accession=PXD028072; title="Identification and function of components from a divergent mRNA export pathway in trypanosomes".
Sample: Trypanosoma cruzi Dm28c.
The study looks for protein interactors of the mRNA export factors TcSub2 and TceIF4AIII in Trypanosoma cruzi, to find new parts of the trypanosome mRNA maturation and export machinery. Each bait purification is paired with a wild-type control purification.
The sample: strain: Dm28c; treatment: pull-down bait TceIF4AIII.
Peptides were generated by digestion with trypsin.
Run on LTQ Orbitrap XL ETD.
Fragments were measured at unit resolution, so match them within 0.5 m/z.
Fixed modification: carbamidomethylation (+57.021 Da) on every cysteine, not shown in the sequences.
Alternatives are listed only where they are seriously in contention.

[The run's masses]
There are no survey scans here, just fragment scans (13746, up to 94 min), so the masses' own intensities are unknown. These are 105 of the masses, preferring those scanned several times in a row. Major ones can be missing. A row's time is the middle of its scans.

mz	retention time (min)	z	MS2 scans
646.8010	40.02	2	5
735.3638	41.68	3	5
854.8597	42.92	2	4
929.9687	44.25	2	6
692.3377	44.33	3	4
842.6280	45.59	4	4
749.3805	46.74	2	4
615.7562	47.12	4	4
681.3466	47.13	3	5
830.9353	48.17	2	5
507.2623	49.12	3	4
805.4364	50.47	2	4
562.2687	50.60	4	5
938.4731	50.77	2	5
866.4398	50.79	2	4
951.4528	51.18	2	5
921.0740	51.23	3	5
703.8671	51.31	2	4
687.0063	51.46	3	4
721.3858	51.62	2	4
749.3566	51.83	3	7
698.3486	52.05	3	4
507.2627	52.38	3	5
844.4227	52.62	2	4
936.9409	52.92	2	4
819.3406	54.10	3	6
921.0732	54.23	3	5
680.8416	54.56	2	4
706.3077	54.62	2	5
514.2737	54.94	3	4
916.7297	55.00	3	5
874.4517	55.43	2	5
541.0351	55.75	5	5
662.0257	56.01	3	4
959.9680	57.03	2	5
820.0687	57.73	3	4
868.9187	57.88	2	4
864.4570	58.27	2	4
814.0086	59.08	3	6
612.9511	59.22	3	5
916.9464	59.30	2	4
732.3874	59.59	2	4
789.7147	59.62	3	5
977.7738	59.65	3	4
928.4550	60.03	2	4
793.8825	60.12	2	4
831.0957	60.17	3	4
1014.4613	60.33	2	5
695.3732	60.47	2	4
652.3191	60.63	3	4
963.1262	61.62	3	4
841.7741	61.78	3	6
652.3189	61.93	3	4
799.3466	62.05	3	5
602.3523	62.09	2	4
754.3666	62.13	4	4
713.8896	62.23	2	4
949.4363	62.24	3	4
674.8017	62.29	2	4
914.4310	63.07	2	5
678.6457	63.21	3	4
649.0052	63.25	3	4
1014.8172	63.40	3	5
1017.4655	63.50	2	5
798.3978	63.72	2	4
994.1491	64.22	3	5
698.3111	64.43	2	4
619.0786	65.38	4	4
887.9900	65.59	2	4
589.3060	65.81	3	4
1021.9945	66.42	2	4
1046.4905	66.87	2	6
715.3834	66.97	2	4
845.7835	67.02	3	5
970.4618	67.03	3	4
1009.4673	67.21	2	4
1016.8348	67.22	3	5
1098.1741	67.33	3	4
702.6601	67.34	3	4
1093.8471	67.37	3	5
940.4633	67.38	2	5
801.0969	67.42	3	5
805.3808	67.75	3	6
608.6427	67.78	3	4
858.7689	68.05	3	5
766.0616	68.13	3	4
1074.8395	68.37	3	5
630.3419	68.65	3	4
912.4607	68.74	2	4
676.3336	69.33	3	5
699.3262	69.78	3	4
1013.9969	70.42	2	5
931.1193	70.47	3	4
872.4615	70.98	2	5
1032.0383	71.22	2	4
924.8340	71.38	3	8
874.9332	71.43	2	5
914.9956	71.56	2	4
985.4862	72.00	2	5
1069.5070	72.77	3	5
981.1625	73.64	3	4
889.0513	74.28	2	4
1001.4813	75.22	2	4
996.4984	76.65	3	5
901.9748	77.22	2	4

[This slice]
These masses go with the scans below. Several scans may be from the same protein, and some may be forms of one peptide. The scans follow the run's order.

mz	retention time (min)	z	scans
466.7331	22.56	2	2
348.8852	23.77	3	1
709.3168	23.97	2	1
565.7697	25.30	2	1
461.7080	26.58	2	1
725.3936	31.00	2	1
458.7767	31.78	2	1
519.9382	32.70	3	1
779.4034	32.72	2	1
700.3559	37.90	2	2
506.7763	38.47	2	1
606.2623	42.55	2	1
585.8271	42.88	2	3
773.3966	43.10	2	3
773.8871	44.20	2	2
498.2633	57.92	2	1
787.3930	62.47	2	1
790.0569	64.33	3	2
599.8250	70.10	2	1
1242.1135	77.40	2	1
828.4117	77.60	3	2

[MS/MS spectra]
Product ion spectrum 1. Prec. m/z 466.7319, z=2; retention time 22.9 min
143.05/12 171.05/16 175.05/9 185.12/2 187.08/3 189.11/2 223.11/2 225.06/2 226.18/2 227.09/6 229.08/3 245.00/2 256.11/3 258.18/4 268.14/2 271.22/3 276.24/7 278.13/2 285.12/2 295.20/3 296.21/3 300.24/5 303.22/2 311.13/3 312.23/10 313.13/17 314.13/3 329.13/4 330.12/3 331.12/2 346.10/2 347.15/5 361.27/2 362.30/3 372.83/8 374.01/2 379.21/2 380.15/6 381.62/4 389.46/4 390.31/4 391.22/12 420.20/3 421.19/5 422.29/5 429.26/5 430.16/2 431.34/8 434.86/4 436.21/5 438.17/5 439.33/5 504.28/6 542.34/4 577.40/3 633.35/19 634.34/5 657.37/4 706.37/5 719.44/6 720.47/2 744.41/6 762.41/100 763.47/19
Peptide: AVEELDEK
Confidence: confident, 99%
From: Polyadenylate-binding protein (TCDM_00069, V5DUJ1)
Matched peaks: a(2)+ at 143.05, b(2)+ at 171.05, y(2)-H2O+ at 258.18, y(2)+ at 276.24, b(3)+ at 300.24, y(3)+ at 391.22, b(4)+ at 429.26, b(4)+ M+1 at 430.16, y(4)+ at 504.28, b(5)+ at 542.34, y(5)+ at 633.35, y(5)+ M+1 at 634.34, b(6)+ at 657.37, y(6)-H2O+ at 744.41, y(6)+ at 762.41, y(6)+ M+1 at 763.47

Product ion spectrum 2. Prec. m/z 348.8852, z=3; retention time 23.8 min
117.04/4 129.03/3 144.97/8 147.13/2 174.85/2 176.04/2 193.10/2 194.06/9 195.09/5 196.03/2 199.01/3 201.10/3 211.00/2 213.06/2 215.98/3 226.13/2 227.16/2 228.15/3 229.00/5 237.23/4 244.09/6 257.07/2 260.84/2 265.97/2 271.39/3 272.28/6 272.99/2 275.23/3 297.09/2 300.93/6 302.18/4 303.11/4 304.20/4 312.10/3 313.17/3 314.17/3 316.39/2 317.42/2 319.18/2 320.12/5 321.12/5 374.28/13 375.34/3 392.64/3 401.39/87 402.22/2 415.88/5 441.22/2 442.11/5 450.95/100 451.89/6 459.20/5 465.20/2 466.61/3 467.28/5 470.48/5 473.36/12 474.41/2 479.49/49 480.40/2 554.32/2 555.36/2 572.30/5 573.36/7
Peptide: SGVTNIVVKK
Confidence: confident, 99%
From: Polyadenylate-binding protein (TCDM_00069, V5DUJ1)
Matched peaks: a(2)+ at 117.04, b(2)+ at 144.97, y(1)+ at 147.13, b(3)-H2O+ at 226.13, b(3)+ at 244.09, y(2)+ at 275.23, y(3)+ at 374.28, y(3)+ M+1 at 375.34, y(7)++ at 401.39, y(8)++ at 450.95, b(5)+ at 459.20, y(4)+ at 473.36, y(4)+ M+1 at 474.41, y(9)++ at 479.49, b(6)+ at 572.30

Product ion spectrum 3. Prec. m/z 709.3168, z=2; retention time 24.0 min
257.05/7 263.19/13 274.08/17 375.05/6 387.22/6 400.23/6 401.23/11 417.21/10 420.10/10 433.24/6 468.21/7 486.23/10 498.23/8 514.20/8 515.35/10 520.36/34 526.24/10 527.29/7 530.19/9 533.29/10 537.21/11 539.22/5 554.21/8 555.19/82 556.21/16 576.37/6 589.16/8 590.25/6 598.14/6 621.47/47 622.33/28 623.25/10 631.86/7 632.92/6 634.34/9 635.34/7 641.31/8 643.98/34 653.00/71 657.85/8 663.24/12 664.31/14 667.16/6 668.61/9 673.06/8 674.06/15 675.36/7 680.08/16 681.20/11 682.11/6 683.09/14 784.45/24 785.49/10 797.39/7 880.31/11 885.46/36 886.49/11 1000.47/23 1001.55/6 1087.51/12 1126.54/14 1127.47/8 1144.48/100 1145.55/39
Peptide: LCGSDTYTSANTK
Confidence: confident, 99%
From: Putative amastin (C3747_89g143, A0A2V2WK08)
Matched peaks: b(2)+ at 274.08, b(4)-H2O+ at 400.23, y(4)+ at 433.24, b(5)-H2O+ at 515.35, y(5)+ at 520.36, b(5)+ at 533.29, y(6)+ at 621.47, b(6)+ at 634.34, y(12)-H2O++ at 643.98, y(12)++ at 653.00, y(7)+ at 784.45, y(7)+ M+1 at 785.49, b(7)+ at 797.39, b(8)-H2O+ at 880.31, y(8)+ at 885.46, y(8)+ M+1 at 886.49, y(9)+ at 1000.47, y(9)+ M+1 at 1001.55, y(10)+ at 1087.51, y(11)-H2O+ at 1126.54, y(11)+ at 1144.48, y(11)+ M+1 at 1145.55

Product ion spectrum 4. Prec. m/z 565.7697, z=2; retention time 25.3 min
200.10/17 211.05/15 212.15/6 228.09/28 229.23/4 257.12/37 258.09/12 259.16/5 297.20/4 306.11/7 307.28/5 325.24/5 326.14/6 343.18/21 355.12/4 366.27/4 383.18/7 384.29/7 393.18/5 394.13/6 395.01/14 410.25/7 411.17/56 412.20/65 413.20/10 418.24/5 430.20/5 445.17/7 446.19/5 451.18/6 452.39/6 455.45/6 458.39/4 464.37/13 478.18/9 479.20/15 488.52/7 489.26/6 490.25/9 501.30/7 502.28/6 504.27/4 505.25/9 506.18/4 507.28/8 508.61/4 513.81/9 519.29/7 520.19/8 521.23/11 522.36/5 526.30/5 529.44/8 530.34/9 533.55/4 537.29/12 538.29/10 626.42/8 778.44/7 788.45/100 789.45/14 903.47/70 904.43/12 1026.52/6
Peptide: NLDPSVNDEK
Confidence: probable, 90%
From: Polyadenylate-binding protein (TCDM_00069, V5DUJ1)
Matched peaks: a(2)+ at 200.10, b(2)-NH3+ at 211.05, b(2)+ at 228.09, b(3)-H2O+ at 325.24, b(3)-NH3+ at 326.14, b(3)+ at 343.18, y(7)++ at 395.01, a(4)+ at 412.20, y(8)++ at 452.39, y(4)+ at 505.25, y(4)+ M+1 at 506.18, b(6)+ at 626.42, y(7)+ at 788.45, y(7)+ M+1 at 789.45, y(8)+ at 903.47, y(8)+ M+1 at 904.43

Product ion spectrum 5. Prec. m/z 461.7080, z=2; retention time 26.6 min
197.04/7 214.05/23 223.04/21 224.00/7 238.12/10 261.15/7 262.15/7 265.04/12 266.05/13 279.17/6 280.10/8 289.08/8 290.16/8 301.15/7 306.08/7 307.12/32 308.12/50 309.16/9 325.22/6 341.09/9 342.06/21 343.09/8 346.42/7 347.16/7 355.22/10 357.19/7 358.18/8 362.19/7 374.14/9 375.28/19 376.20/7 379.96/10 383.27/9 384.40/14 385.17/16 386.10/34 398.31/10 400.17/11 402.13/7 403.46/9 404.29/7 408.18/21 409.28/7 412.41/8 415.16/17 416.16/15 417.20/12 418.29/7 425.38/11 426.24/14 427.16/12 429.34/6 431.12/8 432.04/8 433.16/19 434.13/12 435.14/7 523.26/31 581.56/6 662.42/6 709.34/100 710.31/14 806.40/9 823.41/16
Peptide: VNWDTCK
Confidence: confident, 99%
From: Putative amastin (C3747_89g143, A0A2V2WK08)
Matched peaks: b(2)-NH3+ at 197.04, b(2)+ at 214.05, y(4)++ at 262.15, y(2)-H2O+ at 289.08, y(2)-NH3+ at 290.16, y(2)+ at 307.12, y(5)++ at 355.22, b(3)-NH3+ at 383.27, b(3)+ at 400.17, y(3)+ at 408.18, y(3)+ M+1 at 409.28, y(6)++ at 412.41, y(4)+ at 523.26, y(5)+ at 709.34, y(5)+ M+1 at 710.31, y(6)+ at 823.41

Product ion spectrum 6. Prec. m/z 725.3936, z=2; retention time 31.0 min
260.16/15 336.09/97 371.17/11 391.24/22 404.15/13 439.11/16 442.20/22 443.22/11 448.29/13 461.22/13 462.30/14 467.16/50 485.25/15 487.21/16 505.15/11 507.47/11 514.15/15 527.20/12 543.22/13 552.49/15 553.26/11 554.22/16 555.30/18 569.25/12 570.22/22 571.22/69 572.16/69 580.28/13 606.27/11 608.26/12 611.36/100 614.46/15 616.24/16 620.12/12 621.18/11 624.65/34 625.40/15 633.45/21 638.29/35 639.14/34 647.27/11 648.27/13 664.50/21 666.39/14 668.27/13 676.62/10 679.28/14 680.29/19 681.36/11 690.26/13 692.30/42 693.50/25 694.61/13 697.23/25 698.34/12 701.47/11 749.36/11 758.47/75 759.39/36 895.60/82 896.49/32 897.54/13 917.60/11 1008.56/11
Peptide: AIQELHGSTALGPR
Confidence: confident, 99%
From: Polyadenylate-binding protein (TCDM_00069, V5DUJ1)
Matched peaks: b(4)+ or y(4)+ at 442.20, y(9)++ at 448.29, b(5)+ at 555.30, y(11)++ at 569.25, y(6)+ at 614.46, y(12)++ at 633.45, b(13)++ at 638.29, b(6)+ at 692.30, y(7)+ at 701.47, b(7)+ at 749.36, y(8)+ at 758.47, y(8)+ M+1 at 759.39, y(9)+ at 895.60, y(9)+ M+1 at 896.49, y(10)+ or b(10)+ at 1008.56

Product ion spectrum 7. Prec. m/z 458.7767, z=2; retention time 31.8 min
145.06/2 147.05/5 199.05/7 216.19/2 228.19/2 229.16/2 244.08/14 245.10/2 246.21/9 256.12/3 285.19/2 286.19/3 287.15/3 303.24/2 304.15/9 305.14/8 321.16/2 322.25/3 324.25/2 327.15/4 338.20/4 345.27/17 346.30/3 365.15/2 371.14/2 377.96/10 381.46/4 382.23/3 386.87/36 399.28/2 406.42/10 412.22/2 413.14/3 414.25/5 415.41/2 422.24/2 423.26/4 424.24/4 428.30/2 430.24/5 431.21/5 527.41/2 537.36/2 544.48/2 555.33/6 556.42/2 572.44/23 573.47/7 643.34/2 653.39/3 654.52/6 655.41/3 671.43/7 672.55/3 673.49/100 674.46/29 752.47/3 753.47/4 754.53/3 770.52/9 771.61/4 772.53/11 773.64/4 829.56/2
Relative to scan 2, the neutral mass is about 128.09 Da lighter. Recurring here: scan 2's b(2)+ and b(3)+. Shifted by that mass, divided by the ion's charge: that scan's y(3)+ to 246.21 (y(2)+ here), y(8)++ to 386.87 (y(7)++ here).
Peptide: SGVTNIVVK
Confidence: confident, 99%
From: Polyadenylate-binding protein (TCDM_00069, V5DUJ1)
Matched peaks: b(2)+ at 145.06, a(3)+ at 216.19, y(2)-H2O+ at 228.19, y(2)-NH3+ at 229.16, b(3)+ at 244.08, y(2)+ at 246.21, y(3)+ or b(4)+ at 345.27, y(7)-H2O++ at 377.96, y(7)++ at 386.87, y(8)-H2O++ at 406.42, y(5)+ at 572.44, y(5)+ M+1 at 573.47, b(7)-H2O+ at 653.39, b(7)+ at 671.43, b(7)+ M+1 at 672.55, y(6)+ at 673.49, y(6)+ M+1 at 674.46, b(8)-H2O+ at 752.47, b(8)-NH3+ at 753.47, b(8)+ at 770.52, b(8)+ M+1 at 771.61, y(7)+ at 772.53, y(7)+ M+1 at 773.64, y(8)+ at 829.56

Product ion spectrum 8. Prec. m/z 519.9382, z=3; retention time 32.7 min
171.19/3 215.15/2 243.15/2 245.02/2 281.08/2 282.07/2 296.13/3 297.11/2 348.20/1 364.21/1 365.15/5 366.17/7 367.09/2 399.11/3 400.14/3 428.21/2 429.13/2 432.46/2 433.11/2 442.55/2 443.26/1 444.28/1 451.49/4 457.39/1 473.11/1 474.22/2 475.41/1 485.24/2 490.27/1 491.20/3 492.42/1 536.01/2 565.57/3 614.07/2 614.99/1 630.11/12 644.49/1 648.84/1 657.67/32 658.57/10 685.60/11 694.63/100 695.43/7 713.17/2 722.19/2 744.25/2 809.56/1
Peptide: AVEELDEKESPLAK
Confidence: confident, 99%
From: Polyadenylate-binding protein (TCDM_00069, V5DUJ1)
Matched peaks: b(2)+ at 171.19, y(8)++ at 451.49, y(10)++ at 565.57, y(11)++ at 630.11, b(6)+ at 657.67, b(6)+ M+1 at 658.57, y(12)-H2O++ at 685.60, y(12)++ at 694.63, y(13)++ at 744.25

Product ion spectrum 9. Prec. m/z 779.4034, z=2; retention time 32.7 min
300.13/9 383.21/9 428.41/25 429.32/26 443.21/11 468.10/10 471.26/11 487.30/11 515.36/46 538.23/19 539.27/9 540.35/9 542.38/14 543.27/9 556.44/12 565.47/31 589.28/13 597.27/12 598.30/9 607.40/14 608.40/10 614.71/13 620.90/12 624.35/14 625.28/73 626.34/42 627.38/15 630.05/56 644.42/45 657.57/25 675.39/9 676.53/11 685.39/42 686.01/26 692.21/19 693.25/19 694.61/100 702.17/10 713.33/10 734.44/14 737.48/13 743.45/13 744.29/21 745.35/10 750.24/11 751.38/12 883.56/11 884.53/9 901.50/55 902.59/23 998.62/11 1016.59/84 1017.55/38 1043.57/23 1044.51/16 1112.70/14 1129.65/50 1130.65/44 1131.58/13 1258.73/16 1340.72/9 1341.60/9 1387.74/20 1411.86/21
Same neutral mass as scan 8, in a different charge state and at about the same time. Recurring here: that scan's y(10)++, y(11)++ and y(12)++.
Peptide: AVEELDEKESPLAK
Confidence: confident, 99%
From: Polyadenylate-binding protein (TCDM_00069, V5DUJ1)
Matched peaks: b(3)+ at 300.13, y(4)+ at 428.41, b(4)+ at 429.32, y(5)+ at 515.36, b(5)+ at 542.38, y(10)++ at 565.47, y(11)++ at 630.05, y(6)+ at 644.42, y(12)++ at 694.61, y(8)-H2O+ at 883.56, y(8)+ at 901.50, y(8)+ M+1 at 902.59, y(9)-H2O+ at 998.62, y(9)+ at 1016.59, y(9)+ M+1 at 1017.55, b(9)+ at 1043.57, b(9)+ M+1 at 1044.51, y(10)+ at 1129.65, y(11)+ at 1258.73, b(12)+ at 1340.72, b(12)+ M+1 at 1341.60, y(12)+ at 1387.74, b(13)+ at 1411.86

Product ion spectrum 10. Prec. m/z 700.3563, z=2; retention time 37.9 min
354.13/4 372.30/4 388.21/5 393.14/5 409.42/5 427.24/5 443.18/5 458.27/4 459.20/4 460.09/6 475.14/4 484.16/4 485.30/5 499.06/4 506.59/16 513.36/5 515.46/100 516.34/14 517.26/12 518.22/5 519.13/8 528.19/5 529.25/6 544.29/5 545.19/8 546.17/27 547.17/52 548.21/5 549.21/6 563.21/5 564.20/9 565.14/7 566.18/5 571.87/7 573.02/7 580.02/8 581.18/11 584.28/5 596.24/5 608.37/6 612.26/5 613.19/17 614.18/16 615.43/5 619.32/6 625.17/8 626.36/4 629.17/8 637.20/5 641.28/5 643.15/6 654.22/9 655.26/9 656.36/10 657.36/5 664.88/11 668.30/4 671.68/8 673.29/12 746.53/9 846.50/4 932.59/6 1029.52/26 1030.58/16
Peptide: (fo)-NLDPSVNDEKLK
Confidence: likely, 80%
From: Polyadenylate-binding protein (TCDM_00069, V5DUJ1), if the peptide is right
Matched peaks: b(3)-NH3+ at 354.13, y(3)+ at 388.21, y(9)++ at 515.46, b(6)-NH3+ at 637.20, b(6)+ at 654.22, y(6)+ at 746.53, y(8)+ at 932.59, y(9)+ at 1029.52, y(9)+ M+1 at 1030.58

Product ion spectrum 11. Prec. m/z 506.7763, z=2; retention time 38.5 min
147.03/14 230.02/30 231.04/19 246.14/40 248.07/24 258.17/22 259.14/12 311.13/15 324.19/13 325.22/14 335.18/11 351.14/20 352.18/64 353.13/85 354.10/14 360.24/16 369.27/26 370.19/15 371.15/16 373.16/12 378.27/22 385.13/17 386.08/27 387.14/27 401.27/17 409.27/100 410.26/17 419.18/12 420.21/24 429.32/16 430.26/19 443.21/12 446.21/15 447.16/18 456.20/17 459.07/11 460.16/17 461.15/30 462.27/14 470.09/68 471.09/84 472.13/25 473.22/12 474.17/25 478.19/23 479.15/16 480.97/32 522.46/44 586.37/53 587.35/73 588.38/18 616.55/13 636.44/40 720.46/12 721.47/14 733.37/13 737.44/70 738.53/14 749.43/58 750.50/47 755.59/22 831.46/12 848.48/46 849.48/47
Peptide: QFTNLYVK
Confidence: confident, 99%
From: Polyadenylate-binding protein (TCDM_00069, V5DUJ1)
Matched peaks: y(1)+ at 147.03, y(2)+ at 246.14, a(2)+ at 248.07, b(2)-H2O+ at 258.17, b(3)-NH3+ or y(6)-H2O++ at 360.24, y(6)++ at 369.27, y(3)+ at 409.27, y(3)+ M+1 at 410.26, b(4)-NH3+ at 474.17, y(4)+ at 522.46, b(5)-NH3+ at 587.35, b(5)-NH3+ M+1 at 588.38, y(5)+ at 636.44, y(6)-NH3+ at 720.46, y(6)+ at 737.44, y(6)+ M+1 at 738.53, b(6)-H2O+ at 749.43, b(7)-H2O+ at 848.48, b(7)-NH3+ at 849.48

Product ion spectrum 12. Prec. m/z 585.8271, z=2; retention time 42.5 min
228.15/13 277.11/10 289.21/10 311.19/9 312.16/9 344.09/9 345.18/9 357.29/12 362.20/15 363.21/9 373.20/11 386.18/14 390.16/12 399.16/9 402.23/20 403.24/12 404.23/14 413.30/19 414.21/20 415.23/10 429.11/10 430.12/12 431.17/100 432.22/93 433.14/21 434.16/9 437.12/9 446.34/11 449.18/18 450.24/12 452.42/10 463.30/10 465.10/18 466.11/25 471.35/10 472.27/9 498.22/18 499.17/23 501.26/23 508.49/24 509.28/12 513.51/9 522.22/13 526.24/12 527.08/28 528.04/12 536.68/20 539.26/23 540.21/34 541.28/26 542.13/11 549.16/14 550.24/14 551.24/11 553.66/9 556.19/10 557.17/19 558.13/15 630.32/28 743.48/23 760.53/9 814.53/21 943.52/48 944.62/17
Peptide: VQEALEVLNR
Confidence: confident, 99%
From: Polyadenylate-binding protein (TCDM_00069, V5DUJ1)
Matched peaks: b(2)+ at 228.15, y(2)+ at 289.21, b(3)+ at 357.29, y(3)+ at 402.23, y(4)+ at 501.26, y(5)+ at 630.32, y(6)+ at 743.48, y(7)+ at 814.53, y(8)+ at 943.52, y(8)+ M+1 at 944.62

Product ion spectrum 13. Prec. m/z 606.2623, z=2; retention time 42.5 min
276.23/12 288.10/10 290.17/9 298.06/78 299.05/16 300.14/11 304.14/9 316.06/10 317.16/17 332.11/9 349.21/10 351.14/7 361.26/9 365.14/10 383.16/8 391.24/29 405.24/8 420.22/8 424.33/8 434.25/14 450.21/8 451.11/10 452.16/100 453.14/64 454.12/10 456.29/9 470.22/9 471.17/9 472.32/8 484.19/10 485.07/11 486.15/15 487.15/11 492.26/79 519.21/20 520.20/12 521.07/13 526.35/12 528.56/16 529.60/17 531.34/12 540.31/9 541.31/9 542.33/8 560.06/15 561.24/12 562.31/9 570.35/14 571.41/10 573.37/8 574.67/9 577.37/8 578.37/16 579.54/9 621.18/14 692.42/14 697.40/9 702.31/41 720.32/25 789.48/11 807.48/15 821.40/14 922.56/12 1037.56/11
Peptide: (fo)-NFDDTVTSER
Confidence: probable, 90%
From: Polyadenylate-binding protein (TCDM_00069, V5DUJ1)
Matched peaks: b(2)+ at 290.17, y(2)+ at 304.14, y(3)+ at 391.24, b(3)+ at 405.24, y(4)+ at 492.26, b(4)+ at 520.20, y(5)-H2O+ at 573.37, b(5)+ at 621.18, y(6)+ at 692.42, b(6)-H2O+ at 702.31, b(6)+ at 720.32, y(7)+ at 807.48, b(7)+ at 821.40, y(8)+ at 922.56, b(9)+ at 1037.56

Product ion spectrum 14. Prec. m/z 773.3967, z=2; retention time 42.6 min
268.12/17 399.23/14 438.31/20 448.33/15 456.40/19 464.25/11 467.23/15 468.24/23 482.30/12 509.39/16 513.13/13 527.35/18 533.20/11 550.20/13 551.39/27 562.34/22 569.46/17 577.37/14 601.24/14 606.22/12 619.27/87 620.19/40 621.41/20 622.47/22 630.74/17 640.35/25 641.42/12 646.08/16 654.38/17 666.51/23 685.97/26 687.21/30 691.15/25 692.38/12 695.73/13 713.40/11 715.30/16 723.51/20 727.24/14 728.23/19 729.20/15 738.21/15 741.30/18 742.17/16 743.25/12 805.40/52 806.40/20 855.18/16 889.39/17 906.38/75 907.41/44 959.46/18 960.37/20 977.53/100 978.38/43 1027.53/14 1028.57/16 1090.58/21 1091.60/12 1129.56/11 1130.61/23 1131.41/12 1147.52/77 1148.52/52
Peptide: LTAIGLATNENGESR
Confidence: confident, 99%
From: Polyadenylate-binding protein (TCDM_00069, V5DUJ1)
Matched peaks: b(3)-H2O+ at 268.12, b(4)+ at 399.23, b(5)-H2O+ at 438.31, y(4)+ at 448.33, b(5)+ at 456.40, b(6)-H2O+ at 551.39, y(5)+ at 562.34, b(6)+ at 569.46, b(7)+ at 640.35, b(7)+ M+1 at 641.42, y(13)++ at 666.51, y(6)+ at 691.15, b(8)-H2O+ at 723.51, b(8)+ at 741.30, y(7)+ at 805.40, y(7)+ M+1 at 806.40, y(8)-NH3+ at 889.39, y(8)+ at 906.38, y(8)+ M+1 at 907.41, y(9)-H2O+ at 959.46, y(9)-NH3+ at 960.37, y(9)+ at 977.53, y(9)+ M+1 at 978.38, y(10)+ at 1090.58, y(10)+ M+1 at 1091.60, y(11)-H2O+ at 1129.56, y(11)+ at 1147.52, y(11)+ M+1 at 1148.52

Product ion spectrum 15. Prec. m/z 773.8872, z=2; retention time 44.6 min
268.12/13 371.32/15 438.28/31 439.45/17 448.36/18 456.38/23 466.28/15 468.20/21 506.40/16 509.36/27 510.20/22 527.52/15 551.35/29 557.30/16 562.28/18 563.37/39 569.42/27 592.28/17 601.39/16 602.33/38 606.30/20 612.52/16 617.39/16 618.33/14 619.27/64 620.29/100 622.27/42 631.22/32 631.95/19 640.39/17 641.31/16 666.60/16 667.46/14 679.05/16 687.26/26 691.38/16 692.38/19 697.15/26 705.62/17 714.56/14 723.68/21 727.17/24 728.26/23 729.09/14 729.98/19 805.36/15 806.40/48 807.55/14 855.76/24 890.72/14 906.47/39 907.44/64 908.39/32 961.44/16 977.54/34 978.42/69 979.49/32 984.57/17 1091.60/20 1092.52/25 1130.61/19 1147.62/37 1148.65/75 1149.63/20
Compared with scan 14, this peptide measures about 0.98 Da heavier. The peaks in common include scan 14's b(5)+, b(6)+, b(7)+ and y(4)+.
Peptide: LTAIGLATNEN(deam)GESR
Confidence: probable, 95%
From: Polyadenylate-binding protein (TCDM_00069, V5DUJ1)
Matched peaks: b(3)-H2O+ at 268.12, a(4)+ at 371.32, b(5)-H2O+ at 438.28, y(4)+ at 448.36, b(5)+ at 456.38, b(6)-H2O+ at 551.35, y(5)+ at 563.37, b(6)+ at 569.42, y(12)++ at 631.22, b(7)+ at 640.39, y(6)+ at 692.38, y(7)+ at 806.40, y(7)+ M+1 at 807.55, y(8)+ at 907.44, y(8)+ M+1 at 908.39, y(9)-NH3+ at 961.44, y(9)+ at 978.42, y(9)+ M+1 at 979.49, b(10)+ at 984.57, y(10)+ at 1091.60, y(11)-H2O+ at 1130.61, y(11)+ at 1148.65, y(11)+ M+1 at 1149.63

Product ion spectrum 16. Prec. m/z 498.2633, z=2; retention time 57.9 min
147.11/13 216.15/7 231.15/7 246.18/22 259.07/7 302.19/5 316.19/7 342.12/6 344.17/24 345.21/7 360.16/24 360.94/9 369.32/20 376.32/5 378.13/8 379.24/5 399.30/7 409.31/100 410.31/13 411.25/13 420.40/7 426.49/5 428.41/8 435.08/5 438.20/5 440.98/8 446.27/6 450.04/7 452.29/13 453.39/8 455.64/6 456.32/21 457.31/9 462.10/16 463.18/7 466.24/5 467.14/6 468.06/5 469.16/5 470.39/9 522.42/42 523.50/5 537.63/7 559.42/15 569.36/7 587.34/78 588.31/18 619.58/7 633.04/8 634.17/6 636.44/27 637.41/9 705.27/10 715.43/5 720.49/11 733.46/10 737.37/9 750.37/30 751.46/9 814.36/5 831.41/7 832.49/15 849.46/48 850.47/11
Against scan 11, this peptide measures about 17.03 Da lighter. Recurring here: that scan's y(1)+, y(2)+, y(3)+, y(4)+, y(5)+, y(6)+ and y(6)++.
Peptide: (pyro)-QFTNLYVK
Confidence: confident, 99%
From: Polyadenylate-binding protein (TCDM_00069, V5DUJ1)
Matched peaks: y(1)+ at 147.11, a(2)+ at 231.15, y(2)+ at 246.18, b(2)+ at 259.07, b(3)-H2O+ at 342.12, b(3)+ at 360.16, y(6)++ at 369.32, y(3)+ at 409.31, y(3)+ M+1 at 410.31, a(4)+ at 446.27, y(4)+ at 522.42, y(4)+ M+1 at 523.50, b(5)-H2O+ at 569.36, b(5)+ at 587.34, b(5)+ M+1 at 588.31, y(5)+ at 636.44, y(5)+ M+1 at 637.41, y(6)+ at 737.37, b(6)+ at 750.37, b(6)+ M+1 at 751.46, b(7)-H2O+ at 831.41, b(7)-NH3+ at 832.49, b(7)+ at 849.46, b(7)+ M+1 at 850.47

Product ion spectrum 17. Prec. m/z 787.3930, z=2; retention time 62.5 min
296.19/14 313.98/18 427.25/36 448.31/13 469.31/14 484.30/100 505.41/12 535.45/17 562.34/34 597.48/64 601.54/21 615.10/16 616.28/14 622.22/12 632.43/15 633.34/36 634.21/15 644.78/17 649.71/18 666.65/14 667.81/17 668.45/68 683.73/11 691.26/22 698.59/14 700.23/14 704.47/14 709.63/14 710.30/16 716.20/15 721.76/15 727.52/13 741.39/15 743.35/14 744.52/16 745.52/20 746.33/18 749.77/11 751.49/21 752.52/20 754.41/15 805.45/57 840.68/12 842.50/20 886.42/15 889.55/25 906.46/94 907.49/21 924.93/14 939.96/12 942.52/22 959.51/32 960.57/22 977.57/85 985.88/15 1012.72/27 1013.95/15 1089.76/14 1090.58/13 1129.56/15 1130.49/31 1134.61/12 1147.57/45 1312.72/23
Against scan 14, this peptide measures about 27.99 Da heavier. Recurring here: that scan's y(5)+, y(6)+, y(7)+, y(8)+, y(9)+, y(10)+, y(11)+ and y(13)++. Shifted by that mass: that scan's b(4)+ to 427.25, b(5)+ to 484.30, b(6)+ to 597.48, b(7)+ to 668.45.
Peptide: (fo)-LTAIGLATNENGESR
Confidence: probable, 85%
From: Polyadenylate-binding protein (TCDM_00069, V5DUJ1)
Matched peaks: b(3)-H2O+ at 296.19, b(4)+ at 427.25, y(4)+ at 448.31, b(5)+ at 484.30, y(5)+ at 562.34, b(6)+ at 597.48, y(13)++ at 666.65, b(7)+ at 668.45, y(6)+ at 691.26, b(8)-H2O+ at 751.49, y(7)+ at 805.45, y(8)+ at 906.46, y(8)+ M+1 at 907.49, y(9)+ at 977.57, b(10)+ at 1012.72, y(10)+ at 1090.58, y(11)-H2O+ at 1129.56, y(11)+ at 1147.57, b(13)+ at 1312.72

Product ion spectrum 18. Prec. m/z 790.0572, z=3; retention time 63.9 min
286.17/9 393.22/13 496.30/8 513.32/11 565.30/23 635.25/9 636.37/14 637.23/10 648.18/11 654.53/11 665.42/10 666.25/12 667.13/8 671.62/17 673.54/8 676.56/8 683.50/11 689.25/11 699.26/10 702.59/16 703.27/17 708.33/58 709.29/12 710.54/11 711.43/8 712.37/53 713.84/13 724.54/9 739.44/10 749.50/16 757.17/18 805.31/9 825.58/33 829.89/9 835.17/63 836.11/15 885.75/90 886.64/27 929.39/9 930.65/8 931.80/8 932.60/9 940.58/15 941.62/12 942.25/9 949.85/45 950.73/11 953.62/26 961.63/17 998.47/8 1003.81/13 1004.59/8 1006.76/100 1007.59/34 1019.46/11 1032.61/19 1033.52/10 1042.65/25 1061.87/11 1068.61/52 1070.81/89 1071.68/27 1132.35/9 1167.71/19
Peptide: DLGANQTVGFAYVAYATHEAAAK
Confidence: confident, 99%
From: Polyadenylate-binding protein (TCDM_00069, V5DUJ1)
Matched peaks: b(3)+ at 286.17, y(12)++ at 648.18, y(19)+++ at 671.62, y(13)++ at 683.50, y(14)++ at 757.17, y(16)++ at 835.17, y(17)++ at 885.75, b(18)++ or y(18)-H2O++ at 940.58, y(18)++ at 949.85, y(9)+ at 961.63, y(19)++ at 1006.76, y(10)+ at 1032.61, y(10)+ M+1 at 1033.52, y(21)++ at 1070.81

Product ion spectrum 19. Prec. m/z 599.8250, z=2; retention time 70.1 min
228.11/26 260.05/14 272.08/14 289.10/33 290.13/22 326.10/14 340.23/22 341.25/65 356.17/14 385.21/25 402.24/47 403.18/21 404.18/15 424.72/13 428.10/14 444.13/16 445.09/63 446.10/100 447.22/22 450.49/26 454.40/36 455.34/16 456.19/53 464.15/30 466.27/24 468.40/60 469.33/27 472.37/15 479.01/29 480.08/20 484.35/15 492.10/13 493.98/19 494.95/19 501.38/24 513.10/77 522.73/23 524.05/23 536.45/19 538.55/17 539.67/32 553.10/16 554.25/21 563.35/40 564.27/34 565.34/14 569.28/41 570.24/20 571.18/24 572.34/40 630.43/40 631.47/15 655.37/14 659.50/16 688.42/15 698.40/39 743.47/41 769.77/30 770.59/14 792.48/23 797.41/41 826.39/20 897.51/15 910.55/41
Relative to scan 12, the neutral mass is about 28.00 Da heavier. Recurring here: scan 12's y(2)+, y(3)+, y(4)+, y(5)+ and y(6)+. Moved by the same mass: that scan's b(3)+ to 385.21.
Peptide: (fo)-VQEALEVLNR
Confidence: probable, 90%
From: Polyadenylate-binding protein (TCDM_00069, V5DUJ1)
Matched peaks: a(2)+ at 228.11, y(2)+ at 289.10, b(3)+ at 385.21, y(3)+ at 402.24, b(4)+ at 456.19, y(8)++ at 472.37, y(4)+ at 501.38, y(9)++ at 536.45, b(5)+ at 569.28, b(5)+ M+1 at 570.24, y(5)+ at 630.43, y(5)+ M+1 at 631.47, b(6)+ at 698.40, y(6)+ at 743.47, b(7)+ at 797.41, b(8)+ at 910.55

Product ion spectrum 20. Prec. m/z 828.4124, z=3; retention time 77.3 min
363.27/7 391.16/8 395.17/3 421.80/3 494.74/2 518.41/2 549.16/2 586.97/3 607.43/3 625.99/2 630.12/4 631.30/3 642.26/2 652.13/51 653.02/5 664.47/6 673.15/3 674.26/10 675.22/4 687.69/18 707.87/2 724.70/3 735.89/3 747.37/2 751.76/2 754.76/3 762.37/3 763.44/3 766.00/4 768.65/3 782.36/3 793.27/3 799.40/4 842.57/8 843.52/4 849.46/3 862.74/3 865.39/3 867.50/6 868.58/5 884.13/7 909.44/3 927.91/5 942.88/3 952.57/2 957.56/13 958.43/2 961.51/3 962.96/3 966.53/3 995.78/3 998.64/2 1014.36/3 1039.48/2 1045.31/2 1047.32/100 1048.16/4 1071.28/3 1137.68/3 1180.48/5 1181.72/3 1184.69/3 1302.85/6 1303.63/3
Peptide: (ac)-SNFPAASPSIWVGGLDPNLNEQK
Confidence: confident, 99%
From: Polyadenylate-binding protein (TCDM_00069, V5DUJ1)
Matched peaks: a(3)+ at 363.27, b(3)+ at 391.16, y(4)+ at 518.41, y(7)+ at 842.57, y(7)+ M+1 at 843.52, y(16)++ at 884.13, y(8)+ at 957.56, y(8)+ M+1 at 958.43, y(19)++ at 998.64, y(20)++ at 1047.32, y(11)+ at 1184.69

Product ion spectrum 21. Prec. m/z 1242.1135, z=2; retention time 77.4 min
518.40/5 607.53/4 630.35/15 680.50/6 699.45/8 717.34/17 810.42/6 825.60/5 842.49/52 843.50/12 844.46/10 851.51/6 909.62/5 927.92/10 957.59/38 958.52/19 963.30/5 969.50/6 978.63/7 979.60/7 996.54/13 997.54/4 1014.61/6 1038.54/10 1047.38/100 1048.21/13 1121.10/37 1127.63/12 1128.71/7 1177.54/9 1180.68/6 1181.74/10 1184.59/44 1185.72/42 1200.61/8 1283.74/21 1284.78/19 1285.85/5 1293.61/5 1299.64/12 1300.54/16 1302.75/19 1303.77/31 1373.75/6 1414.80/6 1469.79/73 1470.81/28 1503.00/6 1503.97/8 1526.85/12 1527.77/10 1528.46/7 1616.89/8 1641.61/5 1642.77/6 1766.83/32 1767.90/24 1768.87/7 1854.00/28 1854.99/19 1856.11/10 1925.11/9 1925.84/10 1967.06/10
The same neutral mass as scan 20, at another charge and at about the same time. The peaks in common include that scan's y(4)+, y(7)+, y(8)+, y(11)+ and y(20)++.
Peptide: (ac)-SNFPAASPSIWVGGLDPNLNEQK
Confidence: confident, 99%
From: Polyadenylate-binding protein (TCDM_00069, V5DUJ1)
Matched peaks: y(4)+ at 518.40, b(6)+ at 630.35, b(7)-H2O+ at 699.45, b(7)+ at 717.34, y(7)-NH3+ at 825.60, y(7)+ at 842.49, y(7)+ M+1 at 843.50, y(8)+ at 957.59, y(8)+ M+1 at 958.52, y(18)++ at 963.30, b(10)-H2O+ at 996.54, b(10)+ at 1014.61, y(20)++ at 1047.38, y(10)+ at 1127.63, y(10)+ M+1 at 1128.71, y(22)++ at 1177.54, y(11)+ at 1184.59, b(11)+ at 1200.61, y(12)+ at 1283.74, y(12)+ M+1 at 1284.78, b(12)+ at 1299.64, y(13)+ at 1469.79, y(13)+ M+1 at 1470.81, b(15)+ at 1526.85, b(15)+ M+1 at 1527.77, y(16)+ at 1766.83, y(16)+ M+1 at 1767.90, y(17)+ at 1854.00, y(17)+ M+1 at 1854.99, y(18)+ at 1925.11

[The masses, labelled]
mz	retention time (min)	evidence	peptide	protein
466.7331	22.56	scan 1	AVEELDEK	Polyadenylate-binding protein (V5DUJ1)
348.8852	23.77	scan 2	SGVTNIVVKK	Polyadenylate-binding protein (V5DUJ1)
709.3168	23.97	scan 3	LCGSDTYTSANTK	Putative amastin (A0A2V2WK08)
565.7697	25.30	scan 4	NLDPSVNDEK	Polyadenylate-binding protein (V5DUJ1)
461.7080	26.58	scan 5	VNWDTCK	Putative amastin (A0A2V2WK08)
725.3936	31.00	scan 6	AIQELHGSTALGPR	Polyadenylate-binding protein (V5DUJ1)
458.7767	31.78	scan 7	SGVTNIVVK	Polyadenylate-binding protein (V5DUJ1)
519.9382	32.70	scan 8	AVEELDEKESPLAK	Polyadenylate-binding protein (V5DUJ1)
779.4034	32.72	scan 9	AVEELDEKESPLAK	Polyadenylate-binding protein (V5DUJ1)
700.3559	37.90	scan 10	(fo)-NLDPSVNDEKLK (uncertain)	Polyadenylate-binding protein (V5DUJ1), if the peptide is right
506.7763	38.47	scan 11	QFTNLYVK	Polyadenylate-binding protein (V5DUJ1)
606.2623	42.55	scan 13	(fo)-NFDDTVTSER	Polyadenylate-binding protein (V5DUJ1)
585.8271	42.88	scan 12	VQEALEVLNR	Polyadenylate-binding protein (V5DUJ1)
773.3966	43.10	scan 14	LTAIGLATNENGESR	Polyadenylate-binding protein (V5DUJ1)
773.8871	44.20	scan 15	LTAIGLATNEN(deam)GESR	Polyadenylate-binding protein (V5DUJ1)
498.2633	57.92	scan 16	(pyro)-QFTNLYVK	Polyadenylate-binding protein (V5DUJ1)
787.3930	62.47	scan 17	(fo)-LTAIGLATNENGESR	Polyadenylate-binding protein (V5DUJ1)
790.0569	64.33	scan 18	DLGANQTVGFAYVAYATHEAAAK	Polyadenylate-binding protein (V5DUJ1)
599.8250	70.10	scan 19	(fo)-VQEALEVLNR	Polyadenylate-binding protein (V5DUJ1)
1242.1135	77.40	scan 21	(ac)-SNFPAASPSIWVGGLDPNLNEQK	Polyadenylate-binding protein (V5DUJ1)
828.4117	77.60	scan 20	(ac)-SNFPAASPSIWVGGLDPNLNEQK	Polyadenylate-binding protein (V5DUJ1)

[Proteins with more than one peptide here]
- Scans 1, 2, 4, 6, 7, 8, 9, 11, 12, 13, 14, 15, 16, 17, 18, 19, 20 and 21: 12 peptides of Polyadenylate-binding protein (TCDM_00069, V5DUJ1). These scans cover residues 2-24, 93-102, 122-136, 182-199, 217-253, 294-303, 345-358 and 537-546 of its 550 residues. Scan 10 may belong here too.
- Scans 3 and 5: 2 peptides of Putative amastin (C3747_89g143, A0A2V2WK08). These scans cover residues 68-74 and 140-152 of its 178 residues.